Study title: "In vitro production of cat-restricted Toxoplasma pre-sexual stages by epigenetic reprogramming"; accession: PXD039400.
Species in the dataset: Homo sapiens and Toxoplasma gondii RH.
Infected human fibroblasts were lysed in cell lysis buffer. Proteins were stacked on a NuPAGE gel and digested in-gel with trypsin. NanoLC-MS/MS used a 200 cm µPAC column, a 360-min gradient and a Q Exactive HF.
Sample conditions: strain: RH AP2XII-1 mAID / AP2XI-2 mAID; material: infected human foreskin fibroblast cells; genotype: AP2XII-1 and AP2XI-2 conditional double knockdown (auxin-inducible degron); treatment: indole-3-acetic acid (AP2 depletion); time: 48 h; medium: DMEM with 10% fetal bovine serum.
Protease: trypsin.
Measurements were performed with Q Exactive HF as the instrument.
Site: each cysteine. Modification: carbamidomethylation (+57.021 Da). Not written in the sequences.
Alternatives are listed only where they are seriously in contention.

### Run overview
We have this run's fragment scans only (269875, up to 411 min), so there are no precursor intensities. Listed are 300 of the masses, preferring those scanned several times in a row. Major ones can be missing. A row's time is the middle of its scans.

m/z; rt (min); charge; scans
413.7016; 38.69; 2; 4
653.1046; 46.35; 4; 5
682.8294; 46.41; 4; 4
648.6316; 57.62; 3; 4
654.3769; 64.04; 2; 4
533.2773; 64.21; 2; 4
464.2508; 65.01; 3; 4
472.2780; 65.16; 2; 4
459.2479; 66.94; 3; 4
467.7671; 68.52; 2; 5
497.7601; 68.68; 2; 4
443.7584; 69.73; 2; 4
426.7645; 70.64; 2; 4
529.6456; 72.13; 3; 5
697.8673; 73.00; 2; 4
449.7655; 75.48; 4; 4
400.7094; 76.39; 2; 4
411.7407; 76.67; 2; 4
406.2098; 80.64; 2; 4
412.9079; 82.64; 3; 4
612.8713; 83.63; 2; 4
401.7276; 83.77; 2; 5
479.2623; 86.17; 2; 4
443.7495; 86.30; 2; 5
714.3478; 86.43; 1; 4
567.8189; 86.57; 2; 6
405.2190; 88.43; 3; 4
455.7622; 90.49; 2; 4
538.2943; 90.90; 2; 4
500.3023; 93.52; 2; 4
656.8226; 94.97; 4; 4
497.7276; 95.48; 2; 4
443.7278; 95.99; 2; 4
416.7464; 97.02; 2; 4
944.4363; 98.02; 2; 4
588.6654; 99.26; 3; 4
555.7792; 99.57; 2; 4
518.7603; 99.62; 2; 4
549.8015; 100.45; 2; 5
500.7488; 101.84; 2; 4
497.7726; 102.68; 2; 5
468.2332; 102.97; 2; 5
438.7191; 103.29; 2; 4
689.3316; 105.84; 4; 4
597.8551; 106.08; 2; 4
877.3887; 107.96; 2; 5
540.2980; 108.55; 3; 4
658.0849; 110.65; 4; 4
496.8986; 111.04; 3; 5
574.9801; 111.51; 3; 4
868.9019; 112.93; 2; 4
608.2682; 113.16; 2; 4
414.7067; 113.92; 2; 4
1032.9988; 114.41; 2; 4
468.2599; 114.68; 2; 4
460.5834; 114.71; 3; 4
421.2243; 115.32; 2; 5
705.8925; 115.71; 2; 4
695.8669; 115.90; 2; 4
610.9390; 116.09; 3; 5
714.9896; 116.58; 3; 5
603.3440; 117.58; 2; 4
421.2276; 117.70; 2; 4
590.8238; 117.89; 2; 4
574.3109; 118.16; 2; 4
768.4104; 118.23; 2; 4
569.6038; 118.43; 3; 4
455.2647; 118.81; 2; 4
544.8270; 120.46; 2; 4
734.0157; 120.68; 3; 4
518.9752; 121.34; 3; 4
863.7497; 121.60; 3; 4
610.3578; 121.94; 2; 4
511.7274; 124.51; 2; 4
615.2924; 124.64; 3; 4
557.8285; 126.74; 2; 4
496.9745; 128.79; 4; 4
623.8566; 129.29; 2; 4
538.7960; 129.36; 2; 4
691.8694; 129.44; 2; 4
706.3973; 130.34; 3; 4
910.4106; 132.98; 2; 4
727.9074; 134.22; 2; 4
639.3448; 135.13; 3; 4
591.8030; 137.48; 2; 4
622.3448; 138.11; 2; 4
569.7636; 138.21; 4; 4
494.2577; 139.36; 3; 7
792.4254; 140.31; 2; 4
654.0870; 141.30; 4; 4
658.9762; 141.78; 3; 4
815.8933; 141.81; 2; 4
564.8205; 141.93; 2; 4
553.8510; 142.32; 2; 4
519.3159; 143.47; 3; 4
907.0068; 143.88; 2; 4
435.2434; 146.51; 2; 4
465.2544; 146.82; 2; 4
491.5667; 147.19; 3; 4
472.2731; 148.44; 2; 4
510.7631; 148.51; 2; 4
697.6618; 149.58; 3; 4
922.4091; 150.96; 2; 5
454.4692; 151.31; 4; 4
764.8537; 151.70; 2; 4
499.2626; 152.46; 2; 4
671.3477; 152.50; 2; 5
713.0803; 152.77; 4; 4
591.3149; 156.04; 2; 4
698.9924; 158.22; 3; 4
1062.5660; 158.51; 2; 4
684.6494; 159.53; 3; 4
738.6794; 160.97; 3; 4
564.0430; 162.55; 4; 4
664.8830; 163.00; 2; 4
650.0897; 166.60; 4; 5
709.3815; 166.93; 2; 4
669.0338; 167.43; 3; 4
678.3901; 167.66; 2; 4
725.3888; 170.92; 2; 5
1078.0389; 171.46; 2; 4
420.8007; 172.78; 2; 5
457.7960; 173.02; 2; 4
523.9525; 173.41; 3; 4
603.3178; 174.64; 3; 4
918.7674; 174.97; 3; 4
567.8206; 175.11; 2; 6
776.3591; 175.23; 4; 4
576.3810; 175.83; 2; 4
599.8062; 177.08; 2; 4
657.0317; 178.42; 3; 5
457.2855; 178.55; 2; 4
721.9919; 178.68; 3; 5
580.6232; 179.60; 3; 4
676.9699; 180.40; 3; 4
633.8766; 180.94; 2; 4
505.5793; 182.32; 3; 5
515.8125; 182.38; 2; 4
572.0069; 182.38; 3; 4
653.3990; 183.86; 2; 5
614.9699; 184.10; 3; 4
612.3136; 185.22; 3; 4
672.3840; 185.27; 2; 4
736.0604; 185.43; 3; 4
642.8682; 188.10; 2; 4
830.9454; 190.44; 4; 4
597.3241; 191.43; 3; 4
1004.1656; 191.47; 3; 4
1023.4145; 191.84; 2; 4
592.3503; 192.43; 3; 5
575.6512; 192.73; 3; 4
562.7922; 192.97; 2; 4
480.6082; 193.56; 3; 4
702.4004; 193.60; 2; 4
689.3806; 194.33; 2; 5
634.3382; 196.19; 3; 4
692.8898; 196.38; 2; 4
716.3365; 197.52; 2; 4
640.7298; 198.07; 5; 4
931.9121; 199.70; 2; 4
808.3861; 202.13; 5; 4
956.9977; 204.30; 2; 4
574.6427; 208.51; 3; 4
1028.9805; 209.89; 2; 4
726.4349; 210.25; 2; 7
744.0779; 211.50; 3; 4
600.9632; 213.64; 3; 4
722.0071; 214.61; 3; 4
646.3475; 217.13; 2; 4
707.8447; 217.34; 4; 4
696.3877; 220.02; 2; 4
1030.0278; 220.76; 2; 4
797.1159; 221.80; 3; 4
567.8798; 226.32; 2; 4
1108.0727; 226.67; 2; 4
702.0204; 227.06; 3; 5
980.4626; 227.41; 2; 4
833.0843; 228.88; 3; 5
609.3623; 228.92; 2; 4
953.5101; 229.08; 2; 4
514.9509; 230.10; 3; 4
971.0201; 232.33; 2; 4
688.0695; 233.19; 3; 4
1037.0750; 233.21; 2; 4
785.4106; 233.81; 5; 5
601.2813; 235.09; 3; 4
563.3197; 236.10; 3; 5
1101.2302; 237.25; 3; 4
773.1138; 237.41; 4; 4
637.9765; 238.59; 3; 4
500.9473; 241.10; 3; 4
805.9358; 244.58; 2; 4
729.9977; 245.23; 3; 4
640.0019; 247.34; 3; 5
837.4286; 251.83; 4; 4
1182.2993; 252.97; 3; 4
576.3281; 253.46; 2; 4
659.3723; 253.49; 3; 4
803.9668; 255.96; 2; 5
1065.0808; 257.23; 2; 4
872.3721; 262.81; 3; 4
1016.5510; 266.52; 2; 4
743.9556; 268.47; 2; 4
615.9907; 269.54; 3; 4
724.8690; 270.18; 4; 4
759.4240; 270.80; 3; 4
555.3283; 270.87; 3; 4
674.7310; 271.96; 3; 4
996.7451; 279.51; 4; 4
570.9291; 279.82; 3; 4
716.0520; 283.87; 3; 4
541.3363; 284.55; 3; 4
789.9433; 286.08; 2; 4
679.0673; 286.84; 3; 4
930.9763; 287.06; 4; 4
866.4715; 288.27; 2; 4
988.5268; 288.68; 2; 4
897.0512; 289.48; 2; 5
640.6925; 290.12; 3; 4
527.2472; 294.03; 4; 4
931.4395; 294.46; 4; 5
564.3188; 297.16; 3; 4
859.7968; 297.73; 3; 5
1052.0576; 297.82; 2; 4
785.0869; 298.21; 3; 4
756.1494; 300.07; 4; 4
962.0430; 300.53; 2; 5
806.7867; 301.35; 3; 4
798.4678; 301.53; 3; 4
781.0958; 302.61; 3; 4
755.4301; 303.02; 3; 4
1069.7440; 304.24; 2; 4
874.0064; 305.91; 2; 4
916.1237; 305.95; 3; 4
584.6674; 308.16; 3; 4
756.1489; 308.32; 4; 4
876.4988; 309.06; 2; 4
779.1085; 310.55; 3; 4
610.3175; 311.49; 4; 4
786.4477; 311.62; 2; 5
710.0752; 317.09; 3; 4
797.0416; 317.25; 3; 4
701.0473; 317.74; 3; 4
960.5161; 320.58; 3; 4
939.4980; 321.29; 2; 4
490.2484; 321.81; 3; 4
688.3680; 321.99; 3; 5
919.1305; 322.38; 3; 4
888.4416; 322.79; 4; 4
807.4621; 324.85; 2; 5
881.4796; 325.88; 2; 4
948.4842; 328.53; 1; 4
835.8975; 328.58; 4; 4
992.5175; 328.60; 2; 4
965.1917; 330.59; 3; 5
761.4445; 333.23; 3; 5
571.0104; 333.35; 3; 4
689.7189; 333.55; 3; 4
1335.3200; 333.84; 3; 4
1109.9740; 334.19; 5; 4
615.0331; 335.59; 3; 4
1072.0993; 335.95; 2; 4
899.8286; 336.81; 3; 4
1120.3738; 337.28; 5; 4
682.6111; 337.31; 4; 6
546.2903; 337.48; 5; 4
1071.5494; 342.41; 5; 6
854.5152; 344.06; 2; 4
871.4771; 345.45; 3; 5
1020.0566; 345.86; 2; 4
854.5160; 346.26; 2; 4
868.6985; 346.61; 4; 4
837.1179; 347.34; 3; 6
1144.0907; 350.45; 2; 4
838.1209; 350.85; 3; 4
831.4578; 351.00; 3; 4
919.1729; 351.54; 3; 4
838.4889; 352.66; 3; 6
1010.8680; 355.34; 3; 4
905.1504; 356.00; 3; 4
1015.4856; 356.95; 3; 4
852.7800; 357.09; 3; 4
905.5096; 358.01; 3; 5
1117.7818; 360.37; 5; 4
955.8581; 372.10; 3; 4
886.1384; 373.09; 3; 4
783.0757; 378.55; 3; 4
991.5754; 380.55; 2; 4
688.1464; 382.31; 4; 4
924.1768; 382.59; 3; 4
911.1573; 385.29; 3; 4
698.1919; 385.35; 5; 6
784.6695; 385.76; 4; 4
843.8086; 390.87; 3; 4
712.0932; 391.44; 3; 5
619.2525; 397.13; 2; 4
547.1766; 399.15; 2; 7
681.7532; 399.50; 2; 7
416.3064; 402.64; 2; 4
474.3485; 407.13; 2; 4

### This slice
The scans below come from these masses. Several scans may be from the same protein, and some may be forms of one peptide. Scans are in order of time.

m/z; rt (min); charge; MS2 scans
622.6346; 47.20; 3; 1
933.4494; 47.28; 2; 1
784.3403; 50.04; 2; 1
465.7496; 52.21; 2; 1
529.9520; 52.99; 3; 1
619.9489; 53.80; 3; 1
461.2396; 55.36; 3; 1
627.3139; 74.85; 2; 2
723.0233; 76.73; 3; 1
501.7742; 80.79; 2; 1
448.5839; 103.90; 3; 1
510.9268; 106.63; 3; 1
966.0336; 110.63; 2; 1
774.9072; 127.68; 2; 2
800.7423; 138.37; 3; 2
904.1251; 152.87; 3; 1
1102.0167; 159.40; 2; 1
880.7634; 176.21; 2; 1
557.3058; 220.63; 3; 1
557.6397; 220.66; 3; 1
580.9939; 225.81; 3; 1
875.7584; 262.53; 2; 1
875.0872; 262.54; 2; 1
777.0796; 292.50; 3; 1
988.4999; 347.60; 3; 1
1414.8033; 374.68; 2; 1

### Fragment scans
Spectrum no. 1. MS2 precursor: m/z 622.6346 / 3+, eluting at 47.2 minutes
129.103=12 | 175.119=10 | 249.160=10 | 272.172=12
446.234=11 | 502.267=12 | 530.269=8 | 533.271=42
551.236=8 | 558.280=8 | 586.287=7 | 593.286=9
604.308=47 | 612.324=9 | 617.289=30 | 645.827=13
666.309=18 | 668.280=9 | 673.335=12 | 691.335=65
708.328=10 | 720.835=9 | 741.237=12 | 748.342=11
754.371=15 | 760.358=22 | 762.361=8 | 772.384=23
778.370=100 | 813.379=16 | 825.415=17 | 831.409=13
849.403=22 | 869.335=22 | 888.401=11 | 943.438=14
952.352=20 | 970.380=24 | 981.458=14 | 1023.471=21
Fragment ions: y1 (175.119), y4 (446.234), y5 (533.271), y6-H2O (586.287), y6 (604.308), y7-H2O (673.335), y7 (691.335), b9-H2O (754.371), y8-H2O (760.358), b9 (772.384), y8 (778.370), b10-H2O (825.415), y9-H2O (831.409), y9 (849.403), y11 (1023.471)
Peptide call: APLSAASSSASSASSASSPSR
Reliability: 90%

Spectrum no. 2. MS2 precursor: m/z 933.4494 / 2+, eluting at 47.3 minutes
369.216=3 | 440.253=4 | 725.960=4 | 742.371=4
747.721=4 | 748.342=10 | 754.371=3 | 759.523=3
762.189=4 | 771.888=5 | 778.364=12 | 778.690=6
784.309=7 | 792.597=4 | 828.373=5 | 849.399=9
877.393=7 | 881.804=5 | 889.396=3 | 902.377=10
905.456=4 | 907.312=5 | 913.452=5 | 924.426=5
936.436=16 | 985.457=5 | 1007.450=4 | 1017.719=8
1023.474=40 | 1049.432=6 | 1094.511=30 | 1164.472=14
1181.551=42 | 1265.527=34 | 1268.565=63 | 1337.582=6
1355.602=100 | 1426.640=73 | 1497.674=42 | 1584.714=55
Same neutral mass as scan 1, at another charge and at about the same time. The peaks in common include scan 1's y8, y9 and y11.
Fragment ions: b4 (369.216), b5 (440.253), b9-H2O (754.371), y8 (778.364), y9 (849.399), precursor-H2O²⁺ (924.426), y10 (936.436), y11 (1023.474), y12 (1094.511), y13 (1181.551), y14 (1268.565), y15-H2O (1337.582), y15 (1355.602), y16 (1426.640), y17 (1497.674), y18 (1584.714)
Peptide call: APLSAASSSASSASSASSPSR
Reliability: 99%

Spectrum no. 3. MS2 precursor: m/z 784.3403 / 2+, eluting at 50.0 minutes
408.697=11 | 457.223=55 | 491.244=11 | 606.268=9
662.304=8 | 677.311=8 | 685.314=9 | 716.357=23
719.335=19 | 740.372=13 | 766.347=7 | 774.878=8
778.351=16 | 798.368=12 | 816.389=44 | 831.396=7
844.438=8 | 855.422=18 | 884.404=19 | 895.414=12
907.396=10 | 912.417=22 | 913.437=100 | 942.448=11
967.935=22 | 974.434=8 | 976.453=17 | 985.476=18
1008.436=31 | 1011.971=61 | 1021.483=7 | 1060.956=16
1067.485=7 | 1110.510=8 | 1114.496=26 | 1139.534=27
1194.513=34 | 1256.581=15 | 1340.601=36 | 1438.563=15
Fragment ions: y5 (491.244), y6 (606.268), b6 (662.304)
Peptide call: KSQNGM(+15.99)ENGDAGSEK
Reliability: 60%

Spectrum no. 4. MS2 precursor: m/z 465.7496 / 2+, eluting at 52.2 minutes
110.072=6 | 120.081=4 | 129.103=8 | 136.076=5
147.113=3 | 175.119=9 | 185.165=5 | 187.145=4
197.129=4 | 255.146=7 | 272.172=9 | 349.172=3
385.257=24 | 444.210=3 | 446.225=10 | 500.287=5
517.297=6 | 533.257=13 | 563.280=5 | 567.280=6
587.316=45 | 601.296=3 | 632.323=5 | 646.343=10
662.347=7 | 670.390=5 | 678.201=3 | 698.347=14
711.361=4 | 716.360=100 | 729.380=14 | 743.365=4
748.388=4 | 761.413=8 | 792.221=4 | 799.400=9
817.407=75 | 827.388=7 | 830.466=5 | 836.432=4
Fragment ions: y1 (175.119), a2 (187.145), b2-H2O (197.129), y2-NH3 (255.146), y2 (272.172), y3 (385.257), y4 (500.287), y5 (587.316), y6-H2O (698.347), y6 (716.360), y7-H2O (799.400), y7 (817.407)
Peptide call: LTESDLPR
Reliability: 99%

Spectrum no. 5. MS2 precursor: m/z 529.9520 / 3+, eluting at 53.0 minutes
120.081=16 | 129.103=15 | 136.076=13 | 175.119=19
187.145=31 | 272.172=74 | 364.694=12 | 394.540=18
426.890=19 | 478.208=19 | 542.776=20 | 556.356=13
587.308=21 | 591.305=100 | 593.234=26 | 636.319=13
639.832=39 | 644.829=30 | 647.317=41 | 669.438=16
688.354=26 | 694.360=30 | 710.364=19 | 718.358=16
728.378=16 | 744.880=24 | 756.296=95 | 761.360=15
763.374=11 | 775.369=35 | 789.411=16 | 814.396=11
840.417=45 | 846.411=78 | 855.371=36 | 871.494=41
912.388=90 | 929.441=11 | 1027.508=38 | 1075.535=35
Fragment ions: y1-H2O (129.103), y12-NH3²⁺ (636.319), y12²⁺ (644.829), y13²⁺ (694.360), y14²⁺ (744.880), y7 (761.360), y10 (1075.535)
Peptide call: VTVNVSARPSSIDDK
Reliability: 90%

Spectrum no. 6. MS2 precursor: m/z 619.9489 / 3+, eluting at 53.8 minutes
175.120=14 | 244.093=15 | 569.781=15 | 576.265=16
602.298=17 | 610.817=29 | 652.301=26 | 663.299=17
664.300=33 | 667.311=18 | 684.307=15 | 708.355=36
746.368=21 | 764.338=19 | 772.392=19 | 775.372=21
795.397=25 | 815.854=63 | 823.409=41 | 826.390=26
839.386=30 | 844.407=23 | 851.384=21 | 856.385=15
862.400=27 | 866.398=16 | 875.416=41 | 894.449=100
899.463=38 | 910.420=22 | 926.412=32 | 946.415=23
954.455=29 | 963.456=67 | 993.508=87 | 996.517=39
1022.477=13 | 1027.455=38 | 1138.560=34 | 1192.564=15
Fragment ions: y1 (175.120), y6 (764.338), b8-H2O (826.390), b8 (844.407)
Peptide call: KAEDEIASYSTNVDCR
Reliability: 90%

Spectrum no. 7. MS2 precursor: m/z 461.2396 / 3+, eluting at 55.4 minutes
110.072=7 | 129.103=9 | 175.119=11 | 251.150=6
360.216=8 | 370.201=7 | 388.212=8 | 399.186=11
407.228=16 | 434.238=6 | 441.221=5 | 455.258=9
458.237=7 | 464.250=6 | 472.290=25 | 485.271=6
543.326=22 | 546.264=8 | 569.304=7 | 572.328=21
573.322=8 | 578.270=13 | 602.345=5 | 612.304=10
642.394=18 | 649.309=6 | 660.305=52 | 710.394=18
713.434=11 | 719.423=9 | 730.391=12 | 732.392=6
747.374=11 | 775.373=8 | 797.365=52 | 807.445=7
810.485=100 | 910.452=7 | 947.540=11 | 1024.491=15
Fragment ions: imm(H) (110.072), y1 (175.119), y7²⁺ (399.186), y5 (546.264), y10²⁺ (578.270), y6 (660.305), y7 (797.365), y8 (910.452), y9 (1024.491)
Peptide call: ILMNLHNNEAGR
Reliability: 99%

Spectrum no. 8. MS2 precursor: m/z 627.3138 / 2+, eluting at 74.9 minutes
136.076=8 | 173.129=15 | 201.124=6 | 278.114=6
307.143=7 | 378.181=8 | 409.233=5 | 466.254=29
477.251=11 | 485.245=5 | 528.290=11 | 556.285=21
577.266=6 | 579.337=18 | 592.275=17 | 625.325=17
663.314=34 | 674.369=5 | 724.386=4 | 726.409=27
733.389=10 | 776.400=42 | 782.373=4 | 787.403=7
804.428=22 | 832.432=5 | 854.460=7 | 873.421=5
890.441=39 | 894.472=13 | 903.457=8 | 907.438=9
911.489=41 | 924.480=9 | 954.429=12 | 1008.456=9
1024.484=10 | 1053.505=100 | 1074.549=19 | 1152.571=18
Fragment ions: imm(Y) (136.076), a2 (173.129), b2 (201.124), internal-YN (278.114), y2 (307.143), y3 (378.181), y4 (477.251), y5 (592.275), y6 (663.314), y7 (776.400), y8-NH3 (873.421), y8 (890.441), y9 (1053.505), y10 (1152.571)
Peptide call: TVYNLADVACK
Reliability: 99%

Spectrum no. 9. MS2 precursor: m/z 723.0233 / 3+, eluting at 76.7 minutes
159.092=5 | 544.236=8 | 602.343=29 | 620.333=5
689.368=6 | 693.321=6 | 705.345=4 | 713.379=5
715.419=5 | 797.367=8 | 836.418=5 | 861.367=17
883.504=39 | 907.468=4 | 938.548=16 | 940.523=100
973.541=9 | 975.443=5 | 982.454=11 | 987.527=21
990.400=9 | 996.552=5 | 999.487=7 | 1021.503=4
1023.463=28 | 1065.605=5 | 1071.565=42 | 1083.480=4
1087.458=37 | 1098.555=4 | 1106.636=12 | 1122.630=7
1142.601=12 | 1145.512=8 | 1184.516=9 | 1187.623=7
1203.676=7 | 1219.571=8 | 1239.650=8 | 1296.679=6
Fragment ions: y6 (693.321), y14-NH3²⁺ (797.367), y8 (907.468), y17-H2O²⁺ (975.443), y9 (1021.503)
Peptide call: VVEVEMSQDKNTLTIDCGK selected as M+1
Reliability: 60%

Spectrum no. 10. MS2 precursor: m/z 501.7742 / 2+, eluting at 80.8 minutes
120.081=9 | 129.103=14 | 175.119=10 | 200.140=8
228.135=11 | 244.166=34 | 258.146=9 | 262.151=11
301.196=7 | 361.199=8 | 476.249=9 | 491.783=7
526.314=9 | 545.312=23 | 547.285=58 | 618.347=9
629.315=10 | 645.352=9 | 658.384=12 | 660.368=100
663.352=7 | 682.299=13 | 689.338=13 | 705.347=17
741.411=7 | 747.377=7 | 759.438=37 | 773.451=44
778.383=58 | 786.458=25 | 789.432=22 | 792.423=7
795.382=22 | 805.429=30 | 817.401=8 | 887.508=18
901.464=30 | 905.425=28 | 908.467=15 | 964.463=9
Fragment ions: imm(F) (120.081), y1 (175.119), y4 (526.314), y6 (786.458), y7 (887.508)
Peptide call: DTFLHLTR
Reliability: 90%
Likely also present: GGIILAVDSR/2 at m/z 500.79, with b3 (228.135), y2 (262.151), y4 (476.249), y5 (547.285), y6 (660.368), y7 (773.451)

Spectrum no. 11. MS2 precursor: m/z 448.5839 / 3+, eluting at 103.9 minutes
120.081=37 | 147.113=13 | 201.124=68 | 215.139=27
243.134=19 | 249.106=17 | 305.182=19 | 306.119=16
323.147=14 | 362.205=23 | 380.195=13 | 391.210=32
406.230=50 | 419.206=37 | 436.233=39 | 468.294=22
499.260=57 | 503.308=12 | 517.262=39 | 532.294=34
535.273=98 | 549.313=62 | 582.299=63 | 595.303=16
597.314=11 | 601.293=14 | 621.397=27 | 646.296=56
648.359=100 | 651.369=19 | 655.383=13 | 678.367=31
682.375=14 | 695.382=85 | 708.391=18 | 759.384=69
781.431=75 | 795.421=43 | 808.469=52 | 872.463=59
Fragment ions: imm(F) (120.081), y1 (147.113), y2-NH3 (201.124), internal-LE-CO (215.139), internal-LE (243.134), y3 (305.182), b3-NH3 (306.119), b3 (323.147), y4 (406.230), b4-NH3 (419.206), b4 (436.233), y5-H2O (517.262), b5-NH3 (532.294), y5 (535.273), b5 (549.313), y6 (648.359), b6-H2O (678.367), y7 (795.421)
Peptide call: QHGLIFLETSAK
Reliability: 99%
Likely also present: DIELLLM(+15.99)HNTK/3 at m/z 448.24, with y3 (362.205), y4 (499.260), y5 (646.296), y6 (759.384), y7 (872.463)

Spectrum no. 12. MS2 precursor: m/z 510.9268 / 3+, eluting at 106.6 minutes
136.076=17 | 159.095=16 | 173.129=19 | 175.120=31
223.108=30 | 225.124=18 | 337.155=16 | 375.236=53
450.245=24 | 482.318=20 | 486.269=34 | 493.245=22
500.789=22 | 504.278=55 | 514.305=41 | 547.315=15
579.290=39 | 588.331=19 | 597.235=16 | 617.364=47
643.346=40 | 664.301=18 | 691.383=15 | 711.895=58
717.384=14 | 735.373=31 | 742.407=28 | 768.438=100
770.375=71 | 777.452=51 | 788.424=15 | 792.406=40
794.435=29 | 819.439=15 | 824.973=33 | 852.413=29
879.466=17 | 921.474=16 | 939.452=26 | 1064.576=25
Fragment ions: y1 (175.120), y4 (450.245), y5 (579.290), y7 (735.373)
Peptide call: TDHDLTIGVEFGAR
Reliability: 70%

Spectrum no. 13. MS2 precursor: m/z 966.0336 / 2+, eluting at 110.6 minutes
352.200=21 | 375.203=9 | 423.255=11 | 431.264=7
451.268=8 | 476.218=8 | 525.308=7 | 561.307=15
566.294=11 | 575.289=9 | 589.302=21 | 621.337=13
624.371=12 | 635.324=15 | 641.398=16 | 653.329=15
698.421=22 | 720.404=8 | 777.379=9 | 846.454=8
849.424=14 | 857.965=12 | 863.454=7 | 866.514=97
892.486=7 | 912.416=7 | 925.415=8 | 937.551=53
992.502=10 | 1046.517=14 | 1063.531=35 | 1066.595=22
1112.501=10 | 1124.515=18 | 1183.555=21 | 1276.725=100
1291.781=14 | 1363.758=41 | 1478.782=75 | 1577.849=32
Fragment ions: nothing assigned
Peptide call: no peptide assigned
Part of the spectrum fits: LTHVDSPLEAPAGPLGQVK/2 at m/z 965.03, with b3 (352.200), y4 (431.264), b4 (451.268), b5 (566.294), y6 (641.398), b6 (653.329), y7 (698.421), y9 (866.514), y10 (937.551), b9 (992.502), y11 (1066.595), y13 (1276.725), y14 (1363.758), y15 (1478.782), y16 (1577.849)

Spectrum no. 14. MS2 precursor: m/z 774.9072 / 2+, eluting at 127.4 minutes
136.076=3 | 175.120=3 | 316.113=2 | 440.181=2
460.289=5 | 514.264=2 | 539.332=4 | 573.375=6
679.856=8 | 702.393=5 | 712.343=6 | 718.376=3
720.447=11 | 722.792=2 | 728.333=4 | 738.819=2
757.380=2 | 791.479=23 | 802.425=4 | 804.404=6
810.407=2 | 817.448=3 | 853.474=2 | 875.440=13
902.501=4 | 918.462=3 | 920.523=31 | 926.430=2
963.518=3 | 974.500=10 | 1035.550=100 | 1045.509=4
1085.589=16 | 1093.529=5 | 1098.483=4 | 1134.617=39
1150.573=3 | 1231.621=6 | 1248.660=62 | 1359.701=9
Fragment ions: y1 (175.120), internal-DEA (316.113), y4 (460.289), b5 (514.264), y5 (573.375), y12-H2O²⁺ (679.856), y6 (720.447), y7 (791.479), y8 (920.523), y9 (1035.550), y10 (1134.617), y11 (1248.660), y12-NH3 (1359.701)
Peptide call: TAQNVDEAFILTAR
Reliability: 99%

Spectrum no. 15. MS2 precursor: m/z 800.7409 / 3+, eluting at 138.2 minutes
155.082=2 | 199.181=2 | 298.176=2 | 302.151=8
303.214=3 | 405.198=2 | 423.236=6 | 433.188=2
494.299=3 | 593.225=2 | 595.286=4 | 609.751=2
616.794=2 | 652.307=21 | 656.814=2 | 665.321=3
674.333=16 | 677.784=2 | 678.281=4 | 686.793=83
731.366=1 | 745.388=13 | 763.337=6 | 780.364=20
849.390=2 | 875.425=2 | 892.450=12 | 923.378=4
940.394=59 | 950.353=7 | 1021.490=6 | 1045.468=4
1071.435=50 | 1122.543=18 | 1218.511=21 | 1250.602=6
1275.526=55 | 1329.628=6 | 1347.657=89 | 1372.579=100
Fragment ions: internal-PVT (298.176), y2 (303.214), y10-H2O²⁺ (616.794), y11-H2O²⁺ (665.321), y11²⁺ (674.333), y6 (745.388), y7-NH3 (875.425), y7 (892.450), y8 (1021.490), y9 (1122.543), y10 (1250.602), y11 (1347.657)
Peptide call: EANNPVTLTIPQTEFPTEDKR
Reliability: 90%
Likely also present: IIPGFMCQGGDFTR/2 at m/z 799.88, with y3 (423.236), y5 (595.286), y6 (652.307), y7 (780.364), y8 (940.394), y9 (1071.435), y10 (1218.511), y11 (1275.526), y12 (1372.579)

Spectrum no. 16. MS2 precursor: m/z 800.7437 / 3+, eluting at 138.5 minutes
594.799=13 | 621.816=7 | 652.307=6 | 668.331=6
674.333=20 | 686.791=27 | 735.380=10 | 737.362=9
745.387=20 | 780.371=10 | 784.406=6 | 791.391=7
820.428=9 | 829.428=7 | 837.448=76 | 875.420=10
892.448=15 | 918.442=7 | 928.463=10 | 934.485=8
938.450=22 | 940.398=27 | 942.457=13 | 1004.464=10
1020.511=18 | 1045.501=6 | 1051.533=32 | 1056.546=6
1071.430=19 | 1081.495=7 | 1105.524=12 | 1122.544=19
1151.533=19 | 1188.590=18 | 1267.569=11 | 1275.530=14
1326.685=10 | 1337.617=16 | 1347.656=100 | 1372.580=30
Same precursor as scan 15 and at about the same time. Recurring here: scan 15's y6, y7, y9, y11 and y11²⁺.
Fragment ions: y11²⁺ (674.333), y6 (745.387), y14-NH3²⁺ (829.428), y7-NH3 (875.420), y7 (892.448), y8-NH3 (1004.464), y9-NH3 (1105.524), y9 (1122.544), y11 (1347.656)
Peptide call: EANNPVTLTIPQTEFPTEDKR
Reliability: 60%

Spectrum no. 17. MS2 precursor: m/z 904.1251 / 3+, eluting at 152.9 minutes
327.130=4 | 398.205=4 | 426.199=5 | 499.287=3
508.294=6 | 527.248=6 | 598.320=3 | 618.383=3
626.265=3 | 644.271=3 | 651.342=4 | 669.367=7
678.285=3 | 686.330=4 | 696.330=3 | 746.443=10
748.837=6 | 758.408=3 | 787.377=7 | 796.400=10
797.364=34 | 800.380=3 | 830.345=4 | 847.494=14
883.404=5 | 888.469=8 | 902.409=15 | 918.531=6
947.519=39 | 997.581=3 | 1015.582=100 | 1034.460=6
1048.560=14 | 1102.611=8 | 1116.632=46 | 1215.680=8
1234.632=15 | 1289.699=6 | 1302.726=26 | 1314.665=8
Fragment ions: b3-H2O (327.130), internal-PATGA (398.205), b4-H2O (426.199), y11-H2O²⁺ (499.287), y11²⁺ (508.294), b5-H2O (527.248), y6 (618.383), y8 (746.443), y9 (847.494), y10 (918.531), y11-H2O (997.581), y11 (1015.582), y12 (1116.632), y14 (1302.726)
Peptide call: ENTVTCTLSDSTVSVTPATGASLALSK
Reliability: 90%

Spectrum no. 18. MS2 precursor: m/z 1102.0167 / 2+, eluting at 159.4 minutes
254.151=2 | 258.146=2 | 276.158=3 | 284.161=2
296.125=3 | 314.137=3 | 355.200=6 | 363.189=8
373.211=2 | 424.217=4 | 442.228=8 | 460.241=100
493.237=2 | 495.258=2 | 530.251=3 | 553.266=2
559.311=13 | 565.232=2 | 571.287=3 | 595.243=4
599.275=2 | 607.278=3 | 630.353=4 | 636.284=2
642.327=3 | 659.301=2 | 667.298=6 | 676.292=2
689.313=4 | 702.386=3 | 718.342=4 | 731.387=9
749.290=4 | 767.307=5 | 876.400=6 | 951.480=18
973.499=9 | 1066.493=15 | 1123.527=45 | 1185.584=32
Fragment ions: b3-H2O (254.151), y2-H2O (258.146), y2 (276.158), internal-VPS (284.161), internal-PSE-H2O (296.125), internal-PSE (314.137), b4-H2O (355.200), y3 (363.189), b4 (373.211), y4-H2O (442.228), y4 (460.241), y11-H2O²⁺ (553.266), y5 (559.311), y6 (630.353), y7 (731.387), y9 (951.480), y10 (1066.493), y11 (1123.527)
Peptide call: ASLTASFECIGDGYTAVPSEK
Reliability: 99%

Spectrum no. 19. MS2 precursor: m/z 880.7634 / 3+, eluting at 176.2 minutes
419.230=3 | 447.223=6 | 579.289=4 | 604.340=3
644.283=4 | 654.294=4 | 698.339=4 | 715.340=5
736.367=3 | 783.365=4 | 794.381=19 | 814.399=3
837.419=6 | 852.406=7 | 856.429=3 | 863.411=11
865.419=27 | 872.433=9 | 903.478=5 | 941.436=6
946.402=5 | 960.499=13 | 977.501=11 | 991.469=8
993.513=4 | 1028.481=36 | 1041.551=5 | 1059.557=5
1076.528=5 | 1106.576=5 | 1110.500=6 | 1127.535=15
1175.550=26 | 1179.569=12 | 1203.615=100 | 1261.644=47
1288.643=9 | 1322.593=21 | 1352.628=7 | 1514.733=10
Fragment ions: y5 (579.289), y7 (794.381), y8 (865.419), y9 (1028.481), y19²⁺ (1076.528), b12 (1127.535), y10 (1175.550), y11 (1288.643)
Peptide call: VSASSGTAEHLSPQLFYASQAFDAR
Reliability: 90%

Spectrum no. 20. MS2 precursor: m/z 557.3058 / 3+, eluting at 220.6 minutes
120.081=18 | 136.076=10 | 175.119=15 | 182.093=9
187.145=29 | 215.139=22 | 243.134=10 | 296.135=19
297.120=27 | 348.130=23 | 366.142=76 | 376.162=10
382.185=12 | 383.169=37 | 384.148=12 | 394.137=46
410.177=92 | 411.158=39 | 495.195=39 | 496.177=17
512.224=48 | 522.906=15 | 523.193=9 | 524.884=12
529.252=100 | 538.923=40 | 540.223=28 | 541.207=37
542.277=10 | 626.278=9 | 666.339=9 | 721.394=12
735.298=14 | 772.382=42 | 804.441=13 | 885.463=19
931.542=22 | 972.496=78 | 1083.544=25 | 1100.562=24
Fragment ions: a2 (187.145), b2 (215.139), y6 (772.382), y7 (885.463), y8 (972.496), y9 (1100.562)
Peptide call: TLEILQSICQHLSK
Reliability: 90%

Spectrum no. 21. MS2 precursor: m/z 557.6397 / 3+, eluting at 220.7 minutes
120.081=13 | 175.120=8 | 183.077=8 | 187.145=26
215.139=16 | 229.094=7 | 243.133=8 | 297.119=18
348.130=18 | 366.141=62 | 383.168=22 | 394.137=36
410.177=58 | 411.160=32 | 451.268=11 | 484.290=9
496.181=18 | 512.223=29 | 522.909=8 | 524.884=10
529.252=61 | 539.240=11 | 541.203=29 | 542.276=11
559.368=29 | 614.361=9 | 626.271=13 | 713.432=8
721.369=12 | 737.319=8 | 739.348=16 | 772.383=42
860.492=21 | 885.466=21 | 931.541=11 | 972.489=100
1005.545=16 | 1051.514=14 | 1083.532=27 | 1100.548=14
Fragment ions: a2 (187.145), b2 (215.139), y4 (484.290), internal-ICQH (539.240), y9-NH3²⁺ (542.276), y6 (772.383), y7 (885.466), y8 (972.489), y9-NH3 (1083.532), y9 (1100.548)
Peptide call: TLEILQSICQHLSK selected as M+1
Reliability: 90%

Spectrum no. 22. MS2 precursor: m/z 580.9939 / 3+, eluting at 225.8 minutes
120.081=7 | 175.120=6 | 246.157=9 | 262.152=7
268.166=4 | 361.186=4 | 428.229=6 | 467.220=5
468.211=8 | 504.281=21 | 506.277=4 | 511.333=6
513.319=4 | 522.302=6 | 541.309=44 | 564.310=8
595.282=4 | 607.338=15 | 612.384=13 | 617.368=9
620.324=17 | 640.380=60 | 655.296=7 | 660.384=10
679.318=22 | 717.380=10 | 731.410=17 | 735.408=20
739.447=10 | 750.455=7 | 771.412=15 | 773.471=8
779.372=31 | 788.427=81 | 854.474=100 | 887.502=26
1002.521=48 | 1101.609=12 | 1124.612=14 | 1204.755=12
Fragment ions: y1 (175.120), y2 (262.152), b4 (428.229), y4 (504.281), a5 (513.319), b5 (541.309), a6 (612.384), y5 (617.368), b6 (640.380), y6 (731.410), b7 (739.447), y7-NH3 (771.412), y7 (788.427), b8 (854.474), y8 (887.502), y9 (1002.521), y10 (1101.609), b11 (1124.612)
Peptide call: RGDVLVVDVGNLLESR
Reliability: 99%

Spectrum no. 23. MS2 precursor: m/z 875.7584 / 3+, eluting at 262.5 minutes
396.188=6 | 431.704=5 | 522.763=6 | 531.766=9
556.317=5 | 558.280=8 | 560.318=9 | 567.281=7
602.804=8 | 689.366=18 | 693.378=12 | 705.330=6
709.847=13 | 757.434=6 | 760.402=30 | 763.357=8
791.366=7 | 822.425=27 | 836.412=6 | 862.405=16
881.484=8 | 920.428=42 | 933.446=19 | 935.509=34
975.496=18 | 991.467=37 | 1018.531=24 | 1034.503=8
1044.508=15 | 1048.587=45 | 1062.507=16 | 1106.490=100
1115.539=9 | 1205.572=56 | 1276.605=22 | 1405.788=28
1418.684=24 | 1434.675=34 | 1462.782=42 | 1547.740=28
Fragment ions: y5 (560.318), y6 (689.366), b15²⁺ (709.847), y7 (760.402), y8 (920.428), y9 (991.467), y10 (1106.490), y11 (1205.572), b13 (1276.605), b15 (1418.684), y14 (1434.675), y15 (1547.740)
Peptide call: DVPGAAEDLHALSAAVDACAEQVASR selected as M+2
Reliability: 90%

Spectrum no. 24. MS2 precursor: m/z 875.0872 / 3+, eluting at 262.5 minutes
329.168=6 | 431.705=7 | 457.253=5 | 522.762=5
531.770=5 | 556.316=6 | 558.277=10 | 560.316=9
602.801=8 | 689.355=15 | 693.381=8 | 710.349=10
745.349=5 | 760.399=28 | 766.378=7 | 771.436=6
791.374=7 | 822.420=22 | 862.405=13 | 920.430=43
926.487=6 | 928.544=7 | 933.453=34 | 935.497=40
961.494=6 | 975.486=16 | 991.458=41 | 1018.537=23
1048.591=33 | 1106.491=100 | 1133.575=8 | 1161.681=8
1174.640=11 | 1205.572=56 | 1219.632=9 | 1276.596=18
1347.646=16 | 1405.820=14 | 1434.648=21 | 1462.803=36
Fragment ions: y5 (560.316), y6 (689.355), y7 (760.399), y8 (920.430), y9 (991.458), y10 (1106.491), y11 (1205.572), b13 (1276.596), b14 (1347.646), y14 (1434.648)
Peptide call: DVPGAAEDLHALSAAVDACAEQVASR
Reliability: 90%

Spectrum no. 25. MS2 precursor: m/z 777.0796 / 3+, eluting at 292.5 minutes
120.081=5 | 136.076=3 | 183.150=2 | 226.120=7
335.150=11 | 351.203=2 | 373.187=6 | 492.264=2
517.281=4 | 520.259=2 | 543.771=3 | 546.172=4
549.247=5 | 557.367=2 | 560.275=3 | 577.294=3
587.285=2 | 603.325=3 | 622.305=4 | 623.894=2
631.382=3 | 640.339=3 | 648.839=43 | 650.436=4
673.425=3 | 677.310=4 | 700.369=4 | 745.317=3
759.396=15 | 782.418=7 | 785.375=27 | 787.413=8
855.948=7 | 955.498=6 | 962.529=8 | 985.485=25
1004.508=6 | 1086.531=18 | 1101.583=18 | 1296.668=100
Fragment ions: imm(F) (120.081), internal-PQ (226.120), y2 (335.150), internal-PQF (373.187), y9²⁺ (543.771), y4 (549.247), y11²⁺ (648.839), y14²⁺ (782.418), y6 (785.375), y15²⁺ (855.948), y8 (985.485), y9 (1086.531), y11 (1296.668)
Peptide call: FVPQFFGPLPLTSIHVVDCR
Reliability: 90%

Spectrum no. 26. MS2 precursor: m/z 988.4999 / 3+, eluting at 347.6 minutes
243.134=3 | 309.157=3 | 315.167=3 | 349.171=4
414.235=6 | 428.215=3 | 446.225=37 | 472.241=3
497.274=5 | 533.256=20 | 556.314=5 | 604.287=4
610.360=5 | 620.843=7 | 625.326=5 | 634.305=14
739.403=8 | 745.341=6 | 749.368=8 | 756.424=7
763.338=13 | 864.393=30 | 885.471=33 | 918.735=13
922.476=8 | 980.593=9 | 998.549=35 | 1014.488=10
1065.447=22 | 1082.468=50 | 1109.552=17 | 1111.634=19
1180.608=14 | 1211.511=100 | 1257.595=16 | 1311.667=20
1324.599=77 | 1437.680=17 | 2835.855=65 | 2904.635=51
Fragment ions: internal-EI (243.134), b4 (315.167), y3 (349.171), b5 (414.235), y4-H2O (428.215), y4 (446.225), internal-TLQE (472.241), b6-H2O (497.274), y5 (533.256), b7-H2O (610.360), y6 (634.305), b8-NH3 (739.403), y7-H2O (745.341), b8 (756.424), y7 (763.338), y8 (864.393), b9 (885.471), b10 (998.549), y9-NH3 (1065.447), y9 (1082.468), b11 (1111.634), y10 (1211.511), y11 (1324.599), y12 (1437.680)
Peptide call: VGSAVTLQEILEASQLIEW(+31.99)TETSPSDK
Reliability: 90%

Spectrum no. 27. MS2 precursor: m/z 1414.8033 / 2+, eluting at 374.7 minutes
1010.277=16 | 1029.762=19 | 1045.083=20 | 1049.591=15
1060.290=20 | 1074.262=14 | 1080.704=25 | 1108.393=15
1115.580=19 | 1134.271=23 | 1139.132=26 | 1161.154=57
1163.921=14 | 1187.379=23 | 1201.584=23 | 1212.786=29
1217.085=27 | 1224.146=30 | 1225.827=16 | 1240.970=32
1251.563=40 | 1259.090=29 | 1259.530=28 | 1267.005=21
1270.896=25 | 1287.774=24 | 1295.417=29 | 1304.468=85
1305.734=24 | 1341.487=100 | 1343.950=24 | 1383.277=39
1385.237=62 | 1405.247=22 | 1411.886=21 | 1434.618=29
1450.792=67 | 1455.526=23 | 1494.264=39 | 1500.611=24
Fragment ions: nothing assigned
Peptide call: none found

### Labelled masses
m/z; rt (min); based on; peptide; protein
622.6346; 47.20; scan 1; APLSAASSSASSASSASSPSR; Transmembrane protein (A0A125YPU4)
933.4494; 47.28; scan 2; APLSAASSSASSASSASSPSR; Transmembrane protein (A0A125YPU4)
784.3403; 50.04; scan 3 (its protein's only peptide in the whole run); KSQNGM(+15.99)ENGDAGSEK (uncertain); CDYL2, if the peptide is right (rests on one peptide)
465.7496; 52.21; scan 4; LTESDLPR; SAG-related sequence SRS12B (Q1JSB5)
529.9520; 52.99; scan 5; VTVNVSARPSSIDDK; SAG-related sequence SRS12B (Q1JSB5)
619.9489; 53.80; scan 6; KAEDEIASYSTNVDCR; Transmembrane protein (A0A125YPU4)
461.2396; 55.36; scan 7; ILMNLHNNEAGR; WNT5A
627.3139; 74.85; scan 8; TVYNLADVACK; WNT5A
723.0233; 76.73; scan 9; VVEVEMSQDKNTLTIDCGK selected as M+1 (uncertain); SAG-related sequence SRS12B (Q1JSB5), if the peptide is right
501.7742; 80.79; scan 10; DTFLHLTR; Putative small GTPase Rab2 (B9PK50)
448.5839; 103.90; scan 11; QHGLIFLETSAK; Putative small GTPase Rab2 (B9PK50)
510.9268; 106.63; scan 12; TDHDLTIGVEFGAR (uncertain); Putative small GTPase Rab2 (B9PK50), if the peptide is right
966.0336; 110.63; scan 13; unlabelled; -
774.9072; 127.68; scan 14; TAQNVDEAFILTAR; Putative small GTPase Rab2 (B9PK50)
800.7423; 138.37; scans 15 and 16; EANNPVTLTIPQTEFPTEDKR; SAG-related sequence SRS12B (Q1JSB5)
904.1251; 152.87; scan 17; ENTVTCTLSDSTVSVTPATGASLALSK; SAG-related sequence SRS12B (Q1JSB5)
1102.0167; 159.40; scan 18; ASLTASFECIGDGYTAVPSEK; SAG-related sequence SRS12B (Q1JSB5)
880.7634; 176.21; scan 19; VSASSGTAEHLSPQLFYASQAFDAR; Transmembrane protein (A0A125YPU4)
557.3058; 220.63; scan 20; TLEILQSICQHLSK; Bifunctional lysine-specific demethylase and histidyl-hydroxylase (A0A7J6K8E9)
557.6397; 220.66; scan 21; TLEILQSICQHLSK selected as M+1; Bifunctional lysine-specific demethylase and histidyl-hydroxylase (A0A7J6K8E9)
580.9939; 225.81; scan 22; RGDVLVVDVGNLLESR; Transmembrane protein (A0A125YPU4)
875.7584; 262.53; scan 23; DVPGAAEDLHALSAAVDACAEQVASR selected as M+2; Bifunctional lysine-specific demethylase and histidyl-hydroxylase (A0A7J6K8E9)
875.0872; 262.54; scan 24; DVPGAAEDLHALSAAVDACAEQVASR; Bifunctional lysine-specific demethylase and histidyl-hydroxylase (A0A7J6K8E9)
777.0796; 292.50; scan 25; FVPQFFGPLPLTSIHVVDCR; Transmembrane protein (A0A125YPU4)
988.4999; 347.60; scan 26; VGSAVTLQEILEASQLIEW(+31.99)TETSPSDK; SAG-related sequence SRS12B (Q1JSB5)
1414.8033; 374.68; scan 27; unlabelled; -

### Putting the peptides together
- Scans 1, 2, 6, 19, 22 and 25: 5 peptides of Transmembrane protein (TGVEG_293320, A0A125YPU4, Toxoplasma gondii). These scans cover residues 195-235, 1094-1109, 1390-1405 and 1704-1728 of its 1857 residues.
- Scans 4, 5, 15, 17, 18 and 26: 6 peptides of SAG-related sequence SRS12B (TGRH88_020900, Q1JSB5, Toxoplasma gondii). These scans cover residues 66-113, 138-164, 173-180, 203-217 and 294-314 of its 384 residues. Scans 9 and 16 may belong here too.
- Scans 7 and 8: 2 peptides of Protein Wnt-5a (WNT5A, P41221, Homo sapiens). These scans cover residues 216-227 and 229-239 of its 380 residues.
- Scans 10, 11 and 14: 3 peptides of Putative small GTPase Rab2 (BN1205_096060, B9PK50, Toxoplasma gondii). These scans cover residues 93-100 and 140-165 of its 214 residues. Scan 12 may belong here too.
- Scans 20, 21, 23 and 24: 2 peptides of Bifunctional lysine-specific demethylase and histidyl-hydroxylase (TGRH88_030330, A0A7J6K8E9, Toxoplasma gondii). These scans cover residues 204-217 and 362-387 of its 508 residues.